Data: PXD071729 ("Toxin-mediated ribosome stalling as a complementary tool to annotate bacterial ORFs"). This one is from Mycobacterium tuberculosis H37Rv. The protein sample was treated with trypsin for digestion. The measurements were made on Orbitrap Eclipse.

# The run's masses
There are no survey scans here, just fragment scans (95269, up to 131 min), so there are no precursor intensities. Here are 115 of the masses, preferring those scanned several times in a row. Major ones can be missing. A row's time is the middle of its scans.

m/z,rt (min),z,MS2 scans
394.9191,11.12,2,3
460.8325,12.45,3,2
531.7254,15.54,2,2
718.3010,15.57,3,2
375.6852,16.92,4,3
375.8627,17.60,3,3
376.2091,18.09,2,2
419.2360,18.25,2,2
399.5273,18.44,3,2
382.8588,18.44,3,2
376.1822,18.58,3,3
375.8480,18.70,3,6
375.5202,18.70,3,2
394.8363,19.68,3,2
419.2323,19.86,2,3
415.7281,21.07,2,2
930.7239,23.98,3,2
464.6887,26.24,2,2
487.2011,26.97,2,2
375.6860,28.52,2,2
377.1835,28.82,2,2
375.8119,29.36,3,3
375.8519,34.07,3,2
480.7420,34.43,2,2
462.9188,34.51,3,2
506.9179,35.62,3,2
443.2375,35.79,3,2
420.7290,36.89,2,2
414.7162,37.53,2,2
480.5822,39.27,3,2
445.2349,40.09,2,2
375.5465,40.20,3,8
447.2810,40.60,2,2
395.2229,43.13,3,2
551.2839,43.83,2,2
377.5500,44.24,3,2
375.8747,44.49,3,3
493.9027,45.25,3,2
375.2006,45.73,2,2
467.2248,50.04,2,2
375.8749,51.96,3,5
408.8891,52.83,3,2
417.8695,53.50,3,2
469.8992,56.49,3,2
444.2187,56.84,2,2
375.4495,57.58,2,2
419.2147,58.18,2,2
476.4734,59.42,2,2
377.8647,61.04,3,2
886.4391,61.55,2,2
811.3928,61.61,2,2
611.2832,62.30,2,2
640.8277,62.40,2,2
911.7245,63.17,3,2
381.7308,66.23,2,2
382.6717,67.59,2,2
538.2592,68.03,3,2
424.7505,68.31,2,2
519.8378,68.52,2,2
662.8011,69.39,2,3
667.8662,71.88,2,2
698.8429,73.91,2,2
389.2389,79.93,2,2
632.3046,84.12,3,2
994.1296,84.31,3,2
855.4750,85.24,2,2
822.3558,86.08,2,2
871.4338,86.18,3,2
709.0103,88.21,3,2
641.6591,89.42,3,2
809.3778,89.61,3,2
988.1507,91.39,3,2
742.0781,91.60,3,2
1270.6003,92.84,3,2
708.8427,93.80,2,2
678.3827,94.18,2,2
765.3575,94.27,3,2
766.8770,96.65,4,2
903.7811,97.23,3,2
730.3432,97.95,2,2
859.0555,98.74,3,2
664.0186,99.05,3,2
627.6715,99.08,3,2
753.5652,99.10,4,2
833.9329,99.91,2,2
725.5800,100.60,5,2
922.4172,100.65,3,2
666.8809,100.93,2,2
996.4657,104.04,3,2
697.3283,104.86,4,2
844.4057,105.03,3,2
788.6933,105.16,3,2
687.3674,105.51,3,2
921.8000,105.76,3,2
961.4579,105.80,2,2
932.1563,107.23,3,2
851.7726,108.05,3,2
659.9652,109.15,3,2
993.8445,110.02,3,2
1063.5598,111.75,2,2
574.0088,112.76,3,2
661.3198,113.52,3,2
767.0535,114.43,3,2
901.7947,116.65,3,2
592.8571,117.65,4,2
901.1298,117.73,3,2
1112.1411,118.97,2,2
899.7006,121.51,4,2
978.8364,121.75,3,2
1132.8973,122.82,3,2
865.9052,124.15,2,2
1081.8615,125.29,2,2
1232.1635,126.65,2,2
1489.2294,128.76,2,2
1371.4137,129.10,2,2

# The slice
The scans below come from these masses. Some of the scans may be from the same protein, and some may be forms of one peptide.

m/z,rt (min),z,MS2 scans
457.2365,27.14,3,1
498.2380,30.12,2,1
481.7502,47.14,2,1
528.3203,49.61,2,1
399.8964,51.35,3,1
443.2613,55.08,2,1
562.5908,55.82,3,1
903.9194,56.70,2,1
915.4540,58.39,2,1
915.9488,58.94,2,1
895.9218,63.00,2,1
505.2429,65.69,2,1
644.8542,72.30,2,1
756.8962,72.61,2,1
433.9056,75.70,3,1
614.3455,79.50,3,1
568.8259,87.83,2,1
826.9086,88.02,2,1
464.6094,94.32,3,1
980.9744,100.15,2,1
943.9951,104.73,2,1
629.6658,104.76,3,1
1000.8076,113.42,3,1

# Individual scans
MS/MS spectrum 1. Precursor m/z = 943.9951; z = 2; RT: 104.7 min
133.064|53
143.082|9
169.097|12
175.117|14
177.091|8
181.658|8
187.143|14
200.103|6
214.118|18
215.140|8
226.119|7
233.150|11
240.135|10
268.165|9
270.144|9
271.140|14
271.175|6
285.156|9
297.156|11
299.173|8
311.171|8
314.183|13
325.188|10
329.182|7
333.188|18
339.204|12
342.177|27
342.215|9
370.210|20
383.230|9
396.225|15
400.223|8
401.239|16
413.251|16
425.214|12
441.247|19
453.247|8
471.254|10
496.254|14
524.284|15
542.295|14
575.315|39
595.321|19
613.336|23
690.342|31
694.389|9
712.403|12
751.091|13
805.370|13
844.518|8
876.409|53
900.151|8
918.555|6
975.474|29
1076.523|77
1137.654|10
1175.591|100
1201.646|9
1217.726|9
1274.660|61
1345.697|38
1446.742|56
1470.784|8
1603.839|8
Possible identities:
1. AAAAGVTAVVTVADDLESAR [very high]
Explained peaks: 143.082 b2 | 175.117 y1 | 200.103 int AAG | 214.118 b3 | 271.140 int AAAG | 285.156 b4 | 299.173 int AAGV | 314.183 a5 | 329.182 int AGVT | 333.188 y3 | 342.177 b5 | 413.251 a6 | 441.247 b6 | 524.284 b7-H2O | 542.295 b7 | 575.315 y5 | 595.321 b8-H2O | 613.336 b8 | 690.342 y6 | 694.389 b9-H2O | 712.403 b9 | 805.370 y7 | 876.409 y8 | 975.474 y9 | 1076.523 y10 | 1175.591 y11 | 1274.660 y12 | 1345.697 y13 | 1446.742 y14

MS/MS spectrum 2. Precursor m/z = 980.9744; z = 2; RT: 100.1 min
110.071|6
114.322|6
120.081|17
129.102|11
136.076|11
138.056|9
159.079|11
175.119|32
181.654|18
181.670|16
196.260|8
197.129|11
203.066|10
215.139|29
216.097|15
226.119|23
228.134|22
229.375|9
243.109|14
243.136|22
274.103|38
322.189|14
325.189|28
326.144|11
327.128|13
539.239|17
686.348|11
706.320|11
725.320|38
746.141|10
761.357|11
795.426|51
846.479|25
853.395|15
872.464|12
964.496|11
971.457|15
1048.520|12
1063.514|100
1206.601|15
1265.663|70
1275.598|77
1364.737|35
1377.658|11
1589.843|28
Possible identities:
1. EIVQNTPDPLQWGC[Carbamidomethyl]FR picked at isotope +1 [high]
Explained peaks: 120.081 imm F | 175.119 y1 | 215.139 a2 | 243.136 b2 | 322.189 y2 | 539.239 y4 | 725.320 y5 | 971.457 prec-H2O 2+ | 1063.514 y8 | 1275.598 y10

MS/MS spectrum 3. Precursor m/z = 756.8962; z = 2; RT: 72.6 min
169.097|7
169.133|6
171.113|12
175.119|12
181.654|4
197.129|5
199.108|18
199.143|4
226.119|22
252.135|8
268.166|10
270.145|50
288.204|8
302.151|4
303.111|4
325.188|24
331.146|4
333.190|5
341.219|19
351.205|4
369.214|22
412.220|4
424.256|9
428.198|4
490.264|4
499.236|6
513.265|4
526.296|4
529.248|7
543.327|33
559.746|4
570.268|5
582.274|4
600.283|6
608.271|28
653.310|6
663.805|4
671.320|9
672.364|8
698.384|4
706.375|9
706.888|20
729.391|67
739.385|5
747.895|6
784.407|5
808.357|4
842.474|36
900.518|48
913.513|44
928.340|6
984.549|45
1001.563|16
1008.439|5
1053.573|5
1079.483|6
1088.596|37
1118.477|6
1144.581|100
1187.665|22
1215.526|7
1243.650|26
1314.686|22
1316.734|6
Possible identities:
1. TPAVC[Carbamidomethyl]AALGEPISAR [very high]
Explained peaks: 169.097 int PA | 171.113 a2 | 175.119 y1 | 199.108 b2 | 252.135 b3-H2O | 268.166 int PAV | 270.145 b3 | 303.111 int C[Carbamidomethyl]AA | 331.146 int AVC[Carbamidomethyl] | 333.190 y3 | 341.219 a4 | 351.205 b4-H2O | 369.214 b4 | 428.198 int PAVC[Carbamidomethyl] | 499.236 int PAVC[Carbamidomethyl]A | 526.296 y5-NH3 | 529.248 b5 | 543.327 y5 | 570.268 int PAVC[Carbamidomethyl]AA | 582.274 b6-H2O | 600.283 b6 | 653.310 b7-H2O | 671.320 b7 | 672.364 y6 | 706.375 y14 2+ | 729.391 y7 | 747.895 prec-H2O 2+ | 784.407 b8 | 842.474 y8 | 913.513 y9 | 984.549 y10 | 1144.581 y11 | 1243.650 y12 | 1314.686 y13

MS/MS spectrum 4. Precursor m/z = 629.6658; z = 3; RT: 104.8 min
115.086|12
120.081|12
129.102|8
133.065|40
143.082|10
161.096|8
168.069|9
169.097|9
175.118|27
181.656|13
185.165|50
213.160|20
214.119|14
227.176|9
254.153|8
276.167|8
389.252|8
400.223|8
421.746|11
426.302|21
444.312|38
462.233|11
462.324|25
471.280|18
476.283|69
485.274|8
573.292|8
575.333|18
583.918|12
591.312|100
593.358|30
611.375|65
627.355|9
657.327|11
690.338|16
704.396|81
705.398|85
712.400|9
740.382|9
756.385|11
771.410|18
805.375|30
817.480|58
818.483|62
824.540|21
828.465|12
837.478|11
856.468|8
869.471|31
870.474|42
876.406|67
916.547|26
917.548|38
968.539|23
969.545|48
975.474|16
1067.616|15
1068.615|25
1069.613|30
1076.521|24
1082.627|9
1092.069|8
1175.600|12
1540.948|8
Same neutral mass as scan 1, at another charge and at about the same time. Shared peaks include scan 1's b9, y1, y6, y7, y8, y9, y10 and y11.
Possible identities:
1. AAAAGVTAVVTVADDLESAR [very high]
Explained peaks: 115.086 a2 | 143.082 b2 | 175.118 y1 | 214.119 b3 | 462.233 y4 | 690.338 y6 | 712.400 b9 | 805.375 y7 | 876.406 y8 | 975.474 y9 | 1076.521 y10 | 1082.627 b13 | 1175.600 y11
Probably mixed in: LVEQGKDVVVLLDSITR, 3+, precursor 628.70. Ions: 213.160 b2 | 276.167 y2 | 389.252 y3 | 476.283 y4 | 591.312 y5 | 704.396 y6 | 817.480 y7 | 869.471 b8 | 916.547 y8 | 968.539 b9 | 1067.616 b10

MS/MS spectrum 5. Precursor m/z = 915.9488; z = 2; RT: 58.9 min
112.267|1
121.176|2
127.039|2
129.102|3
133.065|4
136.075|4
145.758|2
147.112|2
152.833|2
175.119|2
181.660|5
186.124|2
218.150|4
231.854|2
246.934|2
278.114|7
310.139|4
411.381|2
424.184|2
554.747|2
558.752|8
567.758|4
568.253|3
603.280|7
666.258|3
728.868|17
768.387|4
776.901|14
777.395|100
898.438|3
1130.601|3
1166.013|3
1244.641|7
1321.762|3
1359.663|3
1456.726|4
Possible identities:
1. YNPPN[Deamidated]GGPADTAATTAIAK [high]
Explained peaks: 129.102 y1-H2O | 136.075 imm Y | 147.112 y1 | 218.150 y2 | 278.114 b2 | 310.139 int PPN[Deamidated] | 424.184 int NPPN[Deamidated] | 728.868 y16 2+ | 768.387 y17-H2O 2+ | 777.395 y17 2+ | 1130.601 y12 | 1244.641 y14 | 1359.663 y15 | 1456.726 y16

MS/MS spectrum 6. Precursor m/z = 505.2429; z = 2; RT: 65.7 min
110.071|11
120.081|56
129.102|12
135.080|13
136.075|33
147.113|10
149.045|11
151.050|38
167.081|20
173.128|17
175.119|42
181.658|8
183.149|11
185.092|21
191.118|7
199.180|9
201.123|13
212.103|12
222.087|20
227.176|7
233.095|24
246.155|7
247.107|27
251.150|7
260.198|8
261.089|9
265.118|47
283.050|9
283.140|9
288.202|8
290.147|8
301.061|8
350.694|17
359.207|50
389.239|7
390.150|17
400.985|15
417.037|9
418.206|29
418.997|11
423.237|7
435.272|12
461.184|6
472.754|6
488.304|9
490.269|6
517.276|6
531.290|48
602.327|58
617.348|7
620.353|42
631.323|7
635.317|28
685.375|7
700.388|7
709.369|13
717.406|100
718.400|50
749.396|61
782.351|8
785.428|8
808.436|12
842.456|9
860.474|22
Possible identities:
1. EMFALQDR [very high]
Explained peaks: 120.081 imm F | 175.119 y1 | 233.095 a2 | 261.089 b2 | 290.147 y2 | 390.150 b3-H2O | 418.206 y3 | 461.184 b4-H2O | 531.290 y4 | 602.327 y5 | 749.396 y6

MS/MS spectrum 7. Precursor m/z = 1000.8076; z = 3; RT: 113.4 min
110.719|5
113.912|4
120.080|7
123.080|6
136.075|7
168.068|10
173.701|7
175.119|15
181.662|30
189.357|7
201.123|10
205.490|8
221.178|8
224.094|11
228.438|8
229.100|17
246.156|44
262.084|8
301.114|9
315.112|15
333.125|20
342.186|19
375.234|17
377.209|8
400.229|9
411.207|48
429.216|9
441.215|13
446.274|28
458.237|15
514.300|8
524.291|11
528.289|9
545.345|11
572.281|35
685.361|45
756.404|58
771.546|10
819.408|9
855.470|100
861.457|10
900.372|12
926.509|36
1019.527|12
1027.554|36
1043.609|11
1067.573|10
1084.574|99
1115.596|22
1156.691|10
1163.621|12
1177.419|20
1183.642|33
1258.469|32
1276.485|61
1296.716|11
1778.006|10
Possible identities:
1. C[Carbamidomethyl]TAYSDSYNDVPMLSLVGTAVAINPDAR [very high]
Explained peaks: 136.075 imm Y | 175.119 y1 | 201.123 int LS | 229.100 int PM | 246.156 y2 | 262.084 b2 | 315.112 b3-H2O | 333.125 b3 | 342.186 int PML | 429.216 int PMLS | 441.215 y4-NH3 | 458.237 y4 | 572.281 y5 | 685.361 y6 | 756.404 y7 | 855.470 y8 | 926.509 y9 | 1027.554 y10 | 1084.574 y11 | 1177.419 b10 | 1183.642 y12 | 1258.469 b11-H2O | 1276.485 b11 | 1296.716 y13

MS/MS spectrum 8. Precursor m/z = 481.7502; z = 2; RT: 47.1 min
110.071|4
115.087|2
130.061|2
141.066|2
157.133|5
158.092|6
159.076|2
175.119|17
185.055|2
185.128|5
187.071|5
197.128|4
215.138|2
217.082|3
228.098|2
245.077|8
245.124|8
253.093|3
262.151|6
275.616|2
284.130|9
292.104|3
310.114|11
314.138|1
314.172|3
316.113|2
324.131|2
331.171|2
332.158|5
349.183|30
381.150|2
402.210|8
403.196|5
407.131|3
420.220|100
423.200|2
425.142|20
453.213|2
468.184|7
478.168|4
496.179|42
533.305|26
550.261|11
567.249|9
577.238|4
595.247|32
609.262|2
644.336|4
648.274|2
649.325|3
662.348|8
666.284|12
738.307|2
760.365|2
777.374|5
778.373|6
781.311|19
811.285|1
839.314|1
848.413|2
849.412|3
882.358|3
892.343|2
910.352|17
Possible identities:
1. LAEVPYDR [high]
Explained peaks: 157.133 a2 | 158.092 y1-NH3 | 175.119 y1 | 185.128 b2 | 314.172 b3 | 453.213 y3 | 550.261 y4 | 649.325 y5 | 760.365 y6-H2O | 778.373 y6 | 849.412 y7
Probably mixed in: DGHDAVADEIASSR, 3+, precursor 481.55. Ions: 262.151 y2 | 310.114 b3 | 349.183 y3 | 420.220 y4 | 425.142 b4 | 496.179 b5 | 533.305 y5 | 595.247 b6 | 662.348 y6 | 666.284 b7 | 777.374 y7 | 781.311 b8 | 848.413 y8 | 910.352 b9

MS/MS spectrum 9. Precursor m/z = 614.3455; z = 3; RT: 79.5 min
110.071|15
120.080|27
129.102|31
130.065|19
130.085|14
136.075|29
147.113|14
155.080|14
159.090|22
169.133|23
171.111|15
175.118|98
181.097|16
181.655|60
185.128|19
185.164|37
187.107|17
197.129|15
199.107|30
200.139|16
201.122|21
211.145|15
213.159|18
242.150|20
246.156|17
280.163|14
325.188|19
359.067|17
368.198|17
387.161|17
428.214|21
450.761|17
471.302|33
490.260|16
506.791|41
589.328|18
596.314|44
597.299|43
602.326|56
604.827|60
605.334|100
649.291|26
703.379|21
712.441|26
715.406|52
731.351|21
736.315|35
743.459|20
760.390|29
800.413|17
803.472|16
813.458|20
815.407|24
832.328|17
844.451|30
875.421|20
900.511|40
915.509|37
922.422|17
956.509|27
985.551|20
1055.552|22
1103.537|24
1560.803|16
Possible identities: not identified

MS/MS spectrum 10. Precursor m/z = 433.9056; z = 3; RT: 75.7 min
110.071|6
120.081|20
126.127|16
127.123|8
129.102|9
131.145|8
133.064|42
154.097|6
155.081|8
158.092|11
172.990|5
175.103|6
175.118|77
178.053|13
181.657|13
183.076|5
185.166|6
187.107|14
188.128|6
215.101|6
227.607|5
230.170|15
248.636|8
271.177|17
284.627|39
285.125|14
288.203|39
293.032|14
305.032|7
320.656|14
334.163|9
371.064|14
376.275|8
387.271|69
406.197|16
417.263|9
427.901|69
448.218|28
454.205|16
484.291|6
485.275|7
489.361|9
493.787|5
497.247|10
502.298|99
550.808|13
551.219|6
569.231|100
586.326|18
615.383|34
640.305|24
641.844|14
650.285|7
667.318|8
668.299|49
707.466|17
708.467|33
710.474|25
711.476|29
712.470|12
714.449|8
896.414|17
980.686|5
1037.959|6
Possible identities:
1. QADRDVLDVLR [very high]
Explained peaks: 158.092 y1-NH3 | 175.118 y1 | 183.076 b2-NH3 | 187.107 int DV-CO | 215.101 int DV | 227.607 b4-NH3 2+ | 271.177 y2-NH3 | 284.627 b5-H2O 2+ | 288.203 y2 | 334.163 b6-H2O 2+ | 387.271 y3 | 427.901 prec-H2O 3+ | 448.218 b8-H2O 2+ | 454.205 b4-NH3 | 484.291 y4-H2O | 485.275 y4-NH3 | 502.298 y4 | 550.808 y9 2+ | 569.231 b5-NH3 | 586.326 y10 2+ | 615.383 y5 | 667.318 b6-H2O | 668.299 b6-NH3 | 714.449 y6 | 896.414 b8-NH3

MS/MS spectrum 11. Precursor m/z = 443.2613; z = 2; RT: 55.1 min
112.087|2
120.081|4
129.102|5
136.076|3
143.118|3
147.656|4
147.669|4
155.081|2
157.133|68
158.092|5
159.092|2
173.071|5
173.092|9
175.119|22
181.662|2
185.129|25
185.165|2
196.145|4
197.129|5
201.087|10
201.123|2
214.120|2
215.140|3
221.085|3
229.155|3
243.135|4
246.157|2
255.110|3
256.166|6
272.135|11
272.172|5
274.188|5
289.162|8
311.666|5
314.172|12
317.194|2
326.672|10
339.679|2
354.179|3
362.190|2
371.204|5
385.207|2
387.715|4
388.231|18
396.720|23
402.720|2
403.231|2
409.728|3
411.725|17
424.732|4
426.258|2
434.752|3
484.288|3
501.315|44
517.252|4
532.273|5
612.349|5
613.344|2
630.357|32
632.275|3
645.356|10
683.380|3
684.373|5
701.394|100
Possible identities:
1. ALAELVNR [very high]
Explained peaks: 112.087 imm R-NH3 | 157.133 a2 | 158.092 y1-NH3 | 173.092 int AE-CO | 175.119 y1 | 185.129 b2 | 201.087 int AE | 214.120 int VN | 215.140 int EL-CO | 243.135 int EL | 256.166 b3 | 272.135 y2-NH3 | 289.162 y2 | 314.172 int LAE | 371.204 y3-NH3 | 385.207 b4 | 388.231 y3 | 434.752 prec-NH3 2+ | 484.288 y4-NH3 | 501.315 y4 | 612.349 y5-H2O | 630.357 y5 | 683.380 y6-H2O | 684.373 y6-NH3 | 701.394 y6

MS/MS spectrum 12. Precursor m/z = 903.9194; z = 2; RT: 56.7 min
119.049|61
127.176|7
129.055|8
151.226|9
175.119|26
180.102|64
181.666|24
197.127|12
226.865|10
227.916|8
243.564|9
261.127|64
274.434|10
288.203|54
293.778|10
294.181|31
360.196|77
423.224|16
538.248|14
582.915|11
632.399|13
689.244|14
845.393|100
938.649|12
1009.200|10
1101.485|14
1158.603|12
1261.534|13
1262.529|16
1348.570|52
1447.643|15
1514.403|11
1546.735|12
Possible identities:
1. LM[Oxidation]VVSC[Carbamidomethyl]QQPGQC[Carbamidomethyl]DIR [very high]
Explained peaks: 175.119 y1 | 197.127 b2-CH4SO | 261.127 b2 | 288.203 y2 | 360.196 b3 | 845.393 y7 | 1261.534 y10 | 1262.529 y10 isotope | 1348.570 y11 | 1447.643 y12

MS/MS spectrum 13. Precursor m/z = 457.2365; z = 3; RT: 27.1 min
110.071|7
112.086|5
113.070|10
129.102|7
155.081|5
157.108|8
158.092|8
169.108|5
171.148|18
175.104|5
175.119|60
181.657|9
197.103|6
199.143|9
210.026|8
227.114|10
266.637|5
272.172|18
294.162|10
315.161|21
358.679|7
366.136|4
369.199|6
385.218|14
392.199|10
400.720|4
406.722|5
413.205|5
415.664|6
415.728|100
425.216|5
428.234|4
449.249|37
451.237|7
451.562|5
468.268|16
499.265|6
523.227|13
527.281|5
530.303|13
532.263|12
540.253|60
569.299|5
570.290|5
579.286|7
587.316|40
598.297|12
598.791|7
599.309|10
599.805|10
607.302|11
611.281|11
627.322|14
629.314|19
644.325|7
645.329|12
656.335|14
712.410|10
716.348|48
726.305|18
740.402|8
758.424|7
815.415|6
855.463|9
Possible identities:
1. RGPGGDSRPSLDR [high]
Explained peaks: 112.086 imm R-NH3 | 155.081 int GP | 157.108 y1-H2O | 158.092 y1-NH3 | 175.119 y1 | 197.103 b2-NH3 | 294.162 y5 2+ | 385.218 y3-H2O | 392.199 b8 2+ | 406.722 y7-H2O 2+ | 413.205 int PSLD | 415.728 y7 2+ | 451.237 prec-H2O 3+ | 451.562 prec-NH3 3+ | 523.227 b6-NH3 | 532.263 b11-NH3 2+ | 540.253 b6 | 570.290 y5-NH3 | 587.316 y5 | 598.297 b12 2+ | 598.791 y12-NH3 2+ | 607.302 y12 2+
Probably mixed in: VVSPYGHR, 2+, precursor 457.75. Ions: 199.143 b2 | 369.199 y3 | 629.314 y5 | 716.348 y6 | 815.415 y7

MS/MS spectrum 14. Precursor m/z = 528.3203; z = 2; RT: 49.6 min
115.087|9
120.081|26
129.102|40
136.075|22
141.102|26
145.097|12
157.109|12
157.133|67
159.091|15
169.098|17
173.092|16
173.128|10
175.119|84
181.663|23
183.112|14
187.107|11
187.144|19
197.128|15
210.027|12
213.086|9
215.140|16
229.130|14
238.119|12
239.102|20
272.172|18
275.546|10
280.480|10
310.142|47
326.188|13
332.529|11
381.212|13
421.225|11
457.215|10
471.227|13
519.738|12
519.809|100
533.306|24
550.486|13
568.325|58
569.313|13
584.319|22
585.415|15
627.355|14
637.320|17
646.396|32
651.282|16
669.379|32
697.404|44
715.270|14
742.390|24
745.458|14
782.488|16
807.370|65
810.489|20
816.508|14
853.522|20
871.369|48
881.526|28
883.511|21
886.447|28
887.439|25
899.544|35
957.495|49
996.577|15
Possible identities:
1. RANEILLAR [very high]
Explained peaks: 157.109 y1-H2O | 175.119 y1 | 229.130 y2-NH3 | 471.227 b4 | 519.809 prec-NH3 2+ | 584.319 b5 | 585.415 y5 | 697.404 b6 | 782.488 a7 | 810.489 b7 | 881.526 b8 | 899.544 y8

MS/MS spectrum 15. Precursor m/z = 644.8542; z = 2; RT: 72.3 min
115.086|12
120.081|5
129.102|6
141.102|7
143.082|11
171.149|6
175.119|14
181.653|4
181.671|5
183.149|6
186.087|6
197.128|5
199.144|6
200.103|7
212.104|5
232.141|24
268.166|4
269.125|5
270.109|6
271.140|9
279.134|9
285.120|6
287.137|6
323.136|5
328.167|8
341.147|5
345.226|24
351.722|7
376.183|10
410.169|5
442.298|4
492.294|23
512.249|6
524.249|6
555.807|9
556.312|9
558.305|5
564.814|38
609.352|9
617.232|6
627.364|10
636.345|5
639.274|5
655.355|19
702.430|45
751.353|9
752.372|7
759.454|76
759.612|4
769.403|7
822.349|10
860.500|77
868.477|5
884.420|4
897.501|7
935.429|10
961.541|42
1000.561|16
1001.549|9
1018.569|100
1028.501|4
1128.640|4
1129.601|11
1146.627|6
Possible identities:
1. AAQGTTGPLFIGR [very high]
Explained peaks: 115.086 a2 | 120.081 imm F | 143.082 b2 | 175.119 y1 | 186.087 int QG | 200.103 int AQ | 232.141 y2 | 268.166 int GPL | 269.125 int QGT-H2O | 271.140 b3 | 287.137 int QGT | 345.226 y3 | 351.722 y6 2+ | 492.294 y4 | 512.249 b6-H2O | 564.814 y11-H2O 2+ | 636.345 prec-NH3 2+ | 702.430 y6 | 759.454 y7 | 860.500 y8 | 961.541 y9 | 1000.561 y10-H2O | 1001.549 y10-NH3 | 1018.569 y10 | 1129.601 y11-NH3 | 1146.627 y11

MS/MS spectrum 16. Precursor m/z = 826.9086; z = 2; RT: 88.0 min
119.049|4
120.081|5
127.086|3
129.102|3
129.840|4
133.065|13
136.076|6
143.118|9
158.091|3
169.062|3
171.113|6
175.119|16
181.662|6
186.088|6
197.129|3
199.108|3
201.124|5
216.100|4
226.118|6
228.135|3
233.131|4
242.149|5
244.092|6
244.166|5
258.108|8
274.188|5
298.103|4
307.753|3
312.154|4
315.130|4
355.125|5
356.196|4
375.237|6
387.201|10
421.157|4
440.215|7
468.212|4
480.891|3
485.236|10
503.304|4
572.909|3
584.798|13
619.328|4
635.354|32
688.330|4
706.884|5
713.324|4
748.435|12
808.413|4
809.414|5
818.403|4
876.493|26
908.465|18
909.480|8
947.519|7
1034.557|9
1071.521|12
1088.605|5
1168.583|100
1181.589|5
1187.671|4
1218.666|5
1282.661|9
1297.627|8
Possible identities:
1. GLANEPYC[Carbamidomethyl]LPYTVR [very high]
Explained peaks: 136.076 imm Y | 143.118 a2 | 158.091 y1-NH3 | 171.113 b2 | 175.119 y1 | 186.088 int AN | 201.124 int TV | 216.100 int NE-CO | 242.149 b3 | 244.092 int NE | 274.188 y2 | 315.130 int ANE | 356.196 b4 | 375.237 y3 | 421.157 int PYC[Carbamidomethyl] | 468.212 b5-NH3 | 485.236 b5 | 584.798 y9 2+ | 635.354 y5 | 748.435 y6 | 818.403 prec-NH3 2+ | 908.465 y7 | 1071.521 y8 | 1168.583 y9 | 1297.627 y10

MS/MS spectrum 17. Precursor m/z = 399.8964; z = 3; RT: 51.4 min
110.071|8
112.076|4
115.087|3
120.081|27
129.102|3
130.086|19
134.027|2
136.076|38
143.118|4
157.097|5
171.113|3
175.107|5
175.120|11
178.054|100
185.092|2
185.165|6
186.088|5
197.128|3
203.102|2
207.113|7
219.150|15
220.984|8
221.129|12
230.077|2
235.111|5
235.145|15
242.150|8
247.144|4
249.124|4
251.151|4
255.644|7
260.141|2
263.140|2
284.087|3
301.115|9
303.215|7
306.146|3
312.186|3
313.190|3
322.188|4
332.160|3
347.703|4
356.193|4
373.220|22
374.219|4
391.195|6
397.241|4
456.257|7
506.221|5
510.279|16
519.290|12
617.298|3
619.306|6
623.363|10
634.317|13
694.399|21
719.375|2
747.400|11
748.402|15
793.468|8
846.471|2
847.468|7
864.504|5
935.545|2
Possible identities:
1. VYAAVALHPTR [very high]
Explained peaks: 110.071 imm H | 136.076 imm Y | 175.120 y1 | 235.145 a2 | 242.150 int AAV | 255.644 y4 2+ | 263.140 b2 | 306.146 int YAA | 312.186 y5 2+ | 313.190 int AAVA | 322.188 int ALH | 347.703 y6 2+ | 356.193 y3-NH3 | 373.220 y3 | 397.241 y7 2+ | 510.279 y4 | 623.363 y5 | 694.399 y6 | 793.468 y7 | 864.504 y8 | 935.545 y9
Probably mixed in: TTFVIDTDRK, 3+, precursor 399.22. Ions: 203.102 b2 | 303.215 y2 | 519.290 y4 | 634.317 y5 | 747.400 y6 | 846.471 y7

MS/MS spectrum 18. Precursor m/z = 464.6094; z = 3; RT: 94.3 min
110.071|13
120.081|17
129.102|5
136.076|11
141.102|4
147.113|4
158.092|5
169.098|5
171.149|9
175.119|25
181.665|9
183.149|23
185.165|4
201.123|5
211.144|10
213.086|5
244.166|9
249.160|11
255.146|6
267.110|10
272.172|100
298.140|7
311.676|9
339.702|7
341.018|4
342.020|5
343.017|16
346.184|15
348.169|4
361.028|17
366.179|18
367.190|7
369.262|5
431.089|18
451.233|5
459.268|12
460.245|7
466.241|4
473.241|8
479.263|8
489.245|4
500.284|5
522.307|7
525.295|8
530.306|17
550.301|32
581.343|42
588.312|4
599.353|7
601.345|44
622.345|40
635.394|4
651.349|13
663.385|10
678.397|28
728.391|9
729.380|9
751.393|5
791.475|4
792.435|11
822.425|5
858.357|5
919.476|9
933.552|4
Possible identities:
1. VRIPDPIAALGNR [very high]
Explained peaks: 120.081 b2-NH3 2+ | 158.092 y1-NH3 | 175.119 y1 | 339.702 b6 2+ | 346.184 y3 | 369.262 b3 | 459.268 y4 | 530.306 y5 | 581.343 b5 | 601.345 y6 | 678.397 b6 | 791.475 b7 | 933.552 b9
Probably mixed in: HEVLAIEVLDPR, 3+, precursor 464.26. Ions: 267.110 b2 | 272.172 y2 | 366.179 b3 | 479.263 b4 | 500.284 y4 | 550.301 b5 | 599.353 y5 | 663.385 b6 | 728.391 y6

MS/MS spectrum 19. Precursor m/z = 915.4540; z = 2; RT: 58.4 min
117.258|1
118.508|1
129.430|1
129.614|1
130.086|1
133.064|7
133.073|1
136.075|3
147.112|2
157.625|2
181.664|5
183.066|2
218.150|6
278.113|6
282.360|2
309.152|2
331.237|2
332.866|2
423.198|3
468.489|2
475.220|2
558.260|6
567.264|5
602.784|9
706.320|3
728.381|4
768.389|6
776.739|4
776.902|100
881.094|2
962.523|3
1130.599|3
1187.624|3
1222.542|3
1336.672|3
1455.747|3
Relative to scan 5, this peptide measures about 0.99 Da lighter. Recurring here: that scan's b2, y1, y2 and y12. Moved by the same mass, divided by the ion's charge: that scan's y16 to 1455.747, y16 2+ to 728.381, y17 2+ to 776.902.
Possible identities:
1. YNPPNGGPADTAATTAIAK [high]
Explained peaks: 130.086 y1-NH3 | 136.075 imm Y | 147.112 y1 | 218.150 y2 | 278.113 b2 | 331.237 y3 | 423.198 int NPPN | 728.381 y16 2+ | 768.389 y17-NH3 2+ | 776.902 y17 2+ | 962.523 y10 | 1130.599 y12 | 1187.624 y13 | 1455.747 y16

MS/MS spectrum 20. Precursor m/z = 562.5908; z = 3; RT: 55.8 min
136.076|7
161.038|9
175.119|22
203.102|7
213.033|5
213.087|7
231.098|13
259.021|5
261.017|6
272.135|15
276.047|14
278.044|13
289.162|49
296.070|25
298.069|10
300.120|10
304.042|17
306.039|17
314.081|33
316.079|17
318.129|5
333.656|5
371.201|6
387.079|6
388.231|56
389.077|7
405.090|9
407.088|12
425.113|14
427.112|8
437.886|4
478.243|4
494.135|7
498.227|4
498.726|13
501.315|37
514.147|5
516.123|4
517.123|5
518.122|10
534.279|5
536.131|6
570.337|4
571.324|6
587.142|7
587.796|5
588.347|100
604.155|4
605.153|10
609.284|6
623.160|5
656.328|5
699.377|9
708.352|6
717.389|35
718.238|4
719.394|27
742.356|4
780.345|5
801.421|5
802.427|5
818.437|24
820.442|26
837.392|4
Possible identities:
1. YHALAGEYGGPC[Carbamidomethyl]YAR picked at isotope +1 [very low]
Explained peaks: 136.076 imm Y | 175.119 y1 | 333.656 y5 2+ | 742.356 b7 | 780.345 y7

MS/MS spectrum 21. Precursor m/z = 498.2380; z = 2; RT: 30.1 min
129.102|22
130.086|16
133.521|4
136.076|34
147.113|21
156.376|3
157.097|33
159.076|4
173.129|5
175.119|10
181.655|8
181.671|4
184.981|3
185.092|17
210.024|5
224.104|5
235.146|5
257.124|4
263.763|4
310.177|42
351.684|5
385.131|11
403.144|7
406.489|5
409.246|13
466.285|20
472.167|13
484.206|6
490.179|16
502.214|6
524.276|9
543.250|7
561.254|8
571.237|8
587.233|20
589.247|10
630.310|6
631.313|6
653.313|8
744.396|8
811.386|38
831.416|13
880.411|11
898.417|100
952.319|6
Possible identities:
1. PSGTEDVYK [very high]
Explained peaks: 129.102 y1-H2O | 130.086 y1-NH3 | 136.076 imm Y | 147.113 y1 | 157.097 a2 | 159.076 int GT | 185.092 b2 | 224.104 b3-H2O | 310.177 y2 | 403.144 int GTED | 409.246 y3 | 524.276 y4 | 587.233 b6 | 653.313 y5 | 811.386 y7 | 880.411 y8-H2O | 898.417 y8

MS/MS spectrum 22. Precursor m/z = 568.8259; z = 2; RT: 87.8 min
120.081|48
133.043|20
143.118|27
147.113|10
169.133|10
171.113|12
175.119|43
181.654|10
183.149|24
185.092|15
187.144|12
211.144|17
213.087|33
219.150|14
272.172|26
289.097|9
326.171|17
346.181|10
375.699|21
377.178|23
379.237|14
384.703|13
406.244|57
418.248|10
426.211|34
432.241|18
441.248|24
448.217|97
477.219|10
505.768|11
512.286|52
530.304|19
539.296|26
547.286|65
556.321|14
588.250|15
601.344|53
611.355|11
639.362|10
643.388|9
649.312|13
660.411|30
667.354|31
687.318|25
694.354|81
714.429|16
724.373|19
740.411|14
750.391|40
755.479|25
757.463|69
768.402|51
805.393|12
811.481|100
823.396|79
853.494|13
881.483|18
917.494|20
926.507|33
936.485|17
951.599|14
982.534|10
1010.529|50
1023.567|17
Relative to scan 18, this peptide measures about 255.17 Da lighter. Recurring here: that scan's y1, y3, y5 and y6. Moved by the same mass: scan 18's b5 to 326.171 (b3 here).
Possible identities:
1. IPDPIAALGNR [very high]
Explained peaks: 175.119 y1 | 183.149 a2 | 211.144 b2 | 326.171 b3 | 346.181 y3 | 406.244 y8 2+ | 512.286 y10 2+ | 530.304 y5 | 601.344 y6 | 714.429 y7 | 811.481 y8 | 926.507 y9 | 1023.567 y10
Probably mixed in: RPGDLQTLEFVASDR, 3+, precursor 568.63. Ions: 377.178 y3 | 426.211 b4 | 448.217 y4 | 539.296 b5 | 547.286 y5 | 667.354 b6 | 694.354 y6 | 768.402 b7 | 823.396 y7 | 881.483 b8 | 936.485 y8 | 1010.529 b9

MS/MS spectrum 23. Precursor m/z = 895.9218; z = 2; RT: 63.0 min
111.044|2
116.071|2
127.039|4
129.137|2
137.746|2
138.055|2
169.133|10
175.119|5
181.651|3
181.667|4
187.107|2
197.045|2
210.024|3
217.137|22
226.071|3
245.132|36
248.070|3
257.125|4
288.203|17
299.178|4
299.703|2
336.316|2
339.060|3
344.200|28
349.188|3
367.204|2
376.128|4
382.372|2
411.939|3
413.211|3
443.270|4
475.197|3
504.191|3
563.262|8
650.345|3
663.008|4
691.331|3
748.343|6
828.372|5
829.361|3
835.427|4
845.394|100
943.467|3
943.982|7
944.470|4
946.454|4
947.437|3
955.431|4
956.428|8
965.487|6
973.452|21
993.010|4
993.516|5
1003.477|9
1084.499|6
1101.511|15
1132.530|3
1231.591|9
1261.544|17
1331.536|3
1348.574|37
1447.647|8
Relative to scan 12, this peptide measures about 16.00 Da lighter. Shared peaks include scan 12's y1, y2, y7, y10, y11 and y12. Moved by the same mass: that scan's b2 to 245.132, b3 to 344.200.
Possible identities:
1. LMVVSC[Carbamidomethyl]QQPGQC[Carbamidomethyl]DIR [very high]
Explained peaks: 175.119 y1 | 187.107 int VS | 217.137 a2 | 245.132 b2 | 248.070 int SC[Carbamidomethyl] | 257.125 int QQ | 288.203 y2 | 344.200 b3 | 376.128 int SC[Carbamidomethyl]Q | 443.270 b4 | 475.197 int VSC[Carbamidomethyl]Q | 504.191 int SC[Carbamidomethyl]QQ | 563.262 y4 | 748.343 y6 | 828.372 y7-NH3 | 845.394 y7 | 946.454 b8 | 956.428 y8-NH3 | 973.452 y8 | 1101.511 y9 | 1261.544 y10 | 1331.536 y11-NH3 | 1348.574 y11 | 1447.647 y12

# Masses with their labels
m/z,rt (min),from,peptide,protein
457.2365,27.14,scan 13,RGPGGDSRPSLDR,Rv0654
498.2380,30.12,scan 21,PSGTEDVYK,pgmA
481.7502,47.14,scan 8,LAEVPYDR,papA3
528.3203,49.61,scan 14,RANEILLAR,pgmA
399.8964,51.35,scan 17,VYAAVALHPTR,tatD
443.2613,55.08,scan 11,ALAELVNR,tatD
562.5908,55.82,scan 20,YHALAGEYGGPC[Carbamidomethyl]YAR picked at isotope +1 (only a guess),"pgmA, if the peptide is right"
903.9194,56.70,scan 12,LM[Oxidation]VVSC[Carbamidomethyl]QQPGQC[Carbamidomethyl]DIR,papA3
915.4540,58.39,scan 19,YNPPNGGPADTAATTAIAK,pgmA
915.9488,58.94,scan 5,YNPPN[Deamidated]GGPADTAATTAIAK,pgmA
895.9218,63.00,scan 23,LMVVSC[Carbamidomethyl]QQPGQC[Carbamidomethyl]DIR,papA3
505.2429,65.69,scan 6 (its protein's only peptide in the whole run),EMFALQDR,ybeY (rests on one peptide)
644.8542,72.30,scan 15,AAQGTTGPLFIGR,pgmA
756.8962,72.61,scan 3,TPAVC[Carbamidomethyl]AALGEPISAR,Rv0654
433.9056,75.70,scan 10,QADRDVLDVLR,tatD
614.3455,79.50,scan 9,no label,-
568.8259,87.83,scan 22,IPDPIAALGNR,Rv0654
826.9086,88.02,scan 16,GLANEPYC[Carbamidomethyl]LPYTVR,tatD
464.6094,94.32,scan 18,VRIPDPIAALGNR,Rv0654
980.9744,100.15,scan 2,EIVQNTPDPLQWGC[Carbamidomethyl]FR picked at isotope +1,papA3
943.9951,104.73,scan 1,AAAAGVTAVVTVADDLESAR,tatD
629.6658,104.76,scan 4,AAAAGVTAVVTVADDLESAR,tatD
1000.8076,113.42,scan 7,C[Carbamidomethyl]TAYSDSYNDVPMLSLVGTAVAINPDAR,serB1

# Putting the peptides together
- Scans 1, 4, 10, 11, 16 and 17: 5 peptides of Uncharacterized metal-dependent hydrolase TatD (tatD, O08343). These scans cover residues 26-45, 57-67, 137-147 and 219-240 of its 264 residues.
- Scans 2, 8, 12 and 23: 3 peptides of Acyltransferase PapA3 (papA3, P9WIK5). These scans cover residues 69-83, 139-154 and 361-368 of its 472 residues.
- Scans 3, 13, 18 and 22: 4 peptides of Carotenoid cleavage oxygenase (Rv0654, P9WPR5). These scans cover residues 89-103, 258-270 and 345-357 of its 501 residues.
- Scans 5, 14, 15, 19 and 21: 4 peptides of Probable phosphoglucomutase PgmA (Glucose phosphomutase) (PGM) (pgmA, I6Y2G3). These scans cover residues 73-85, 158-185 and 511-519 of its 547 residues. Scan 20 may belong here too.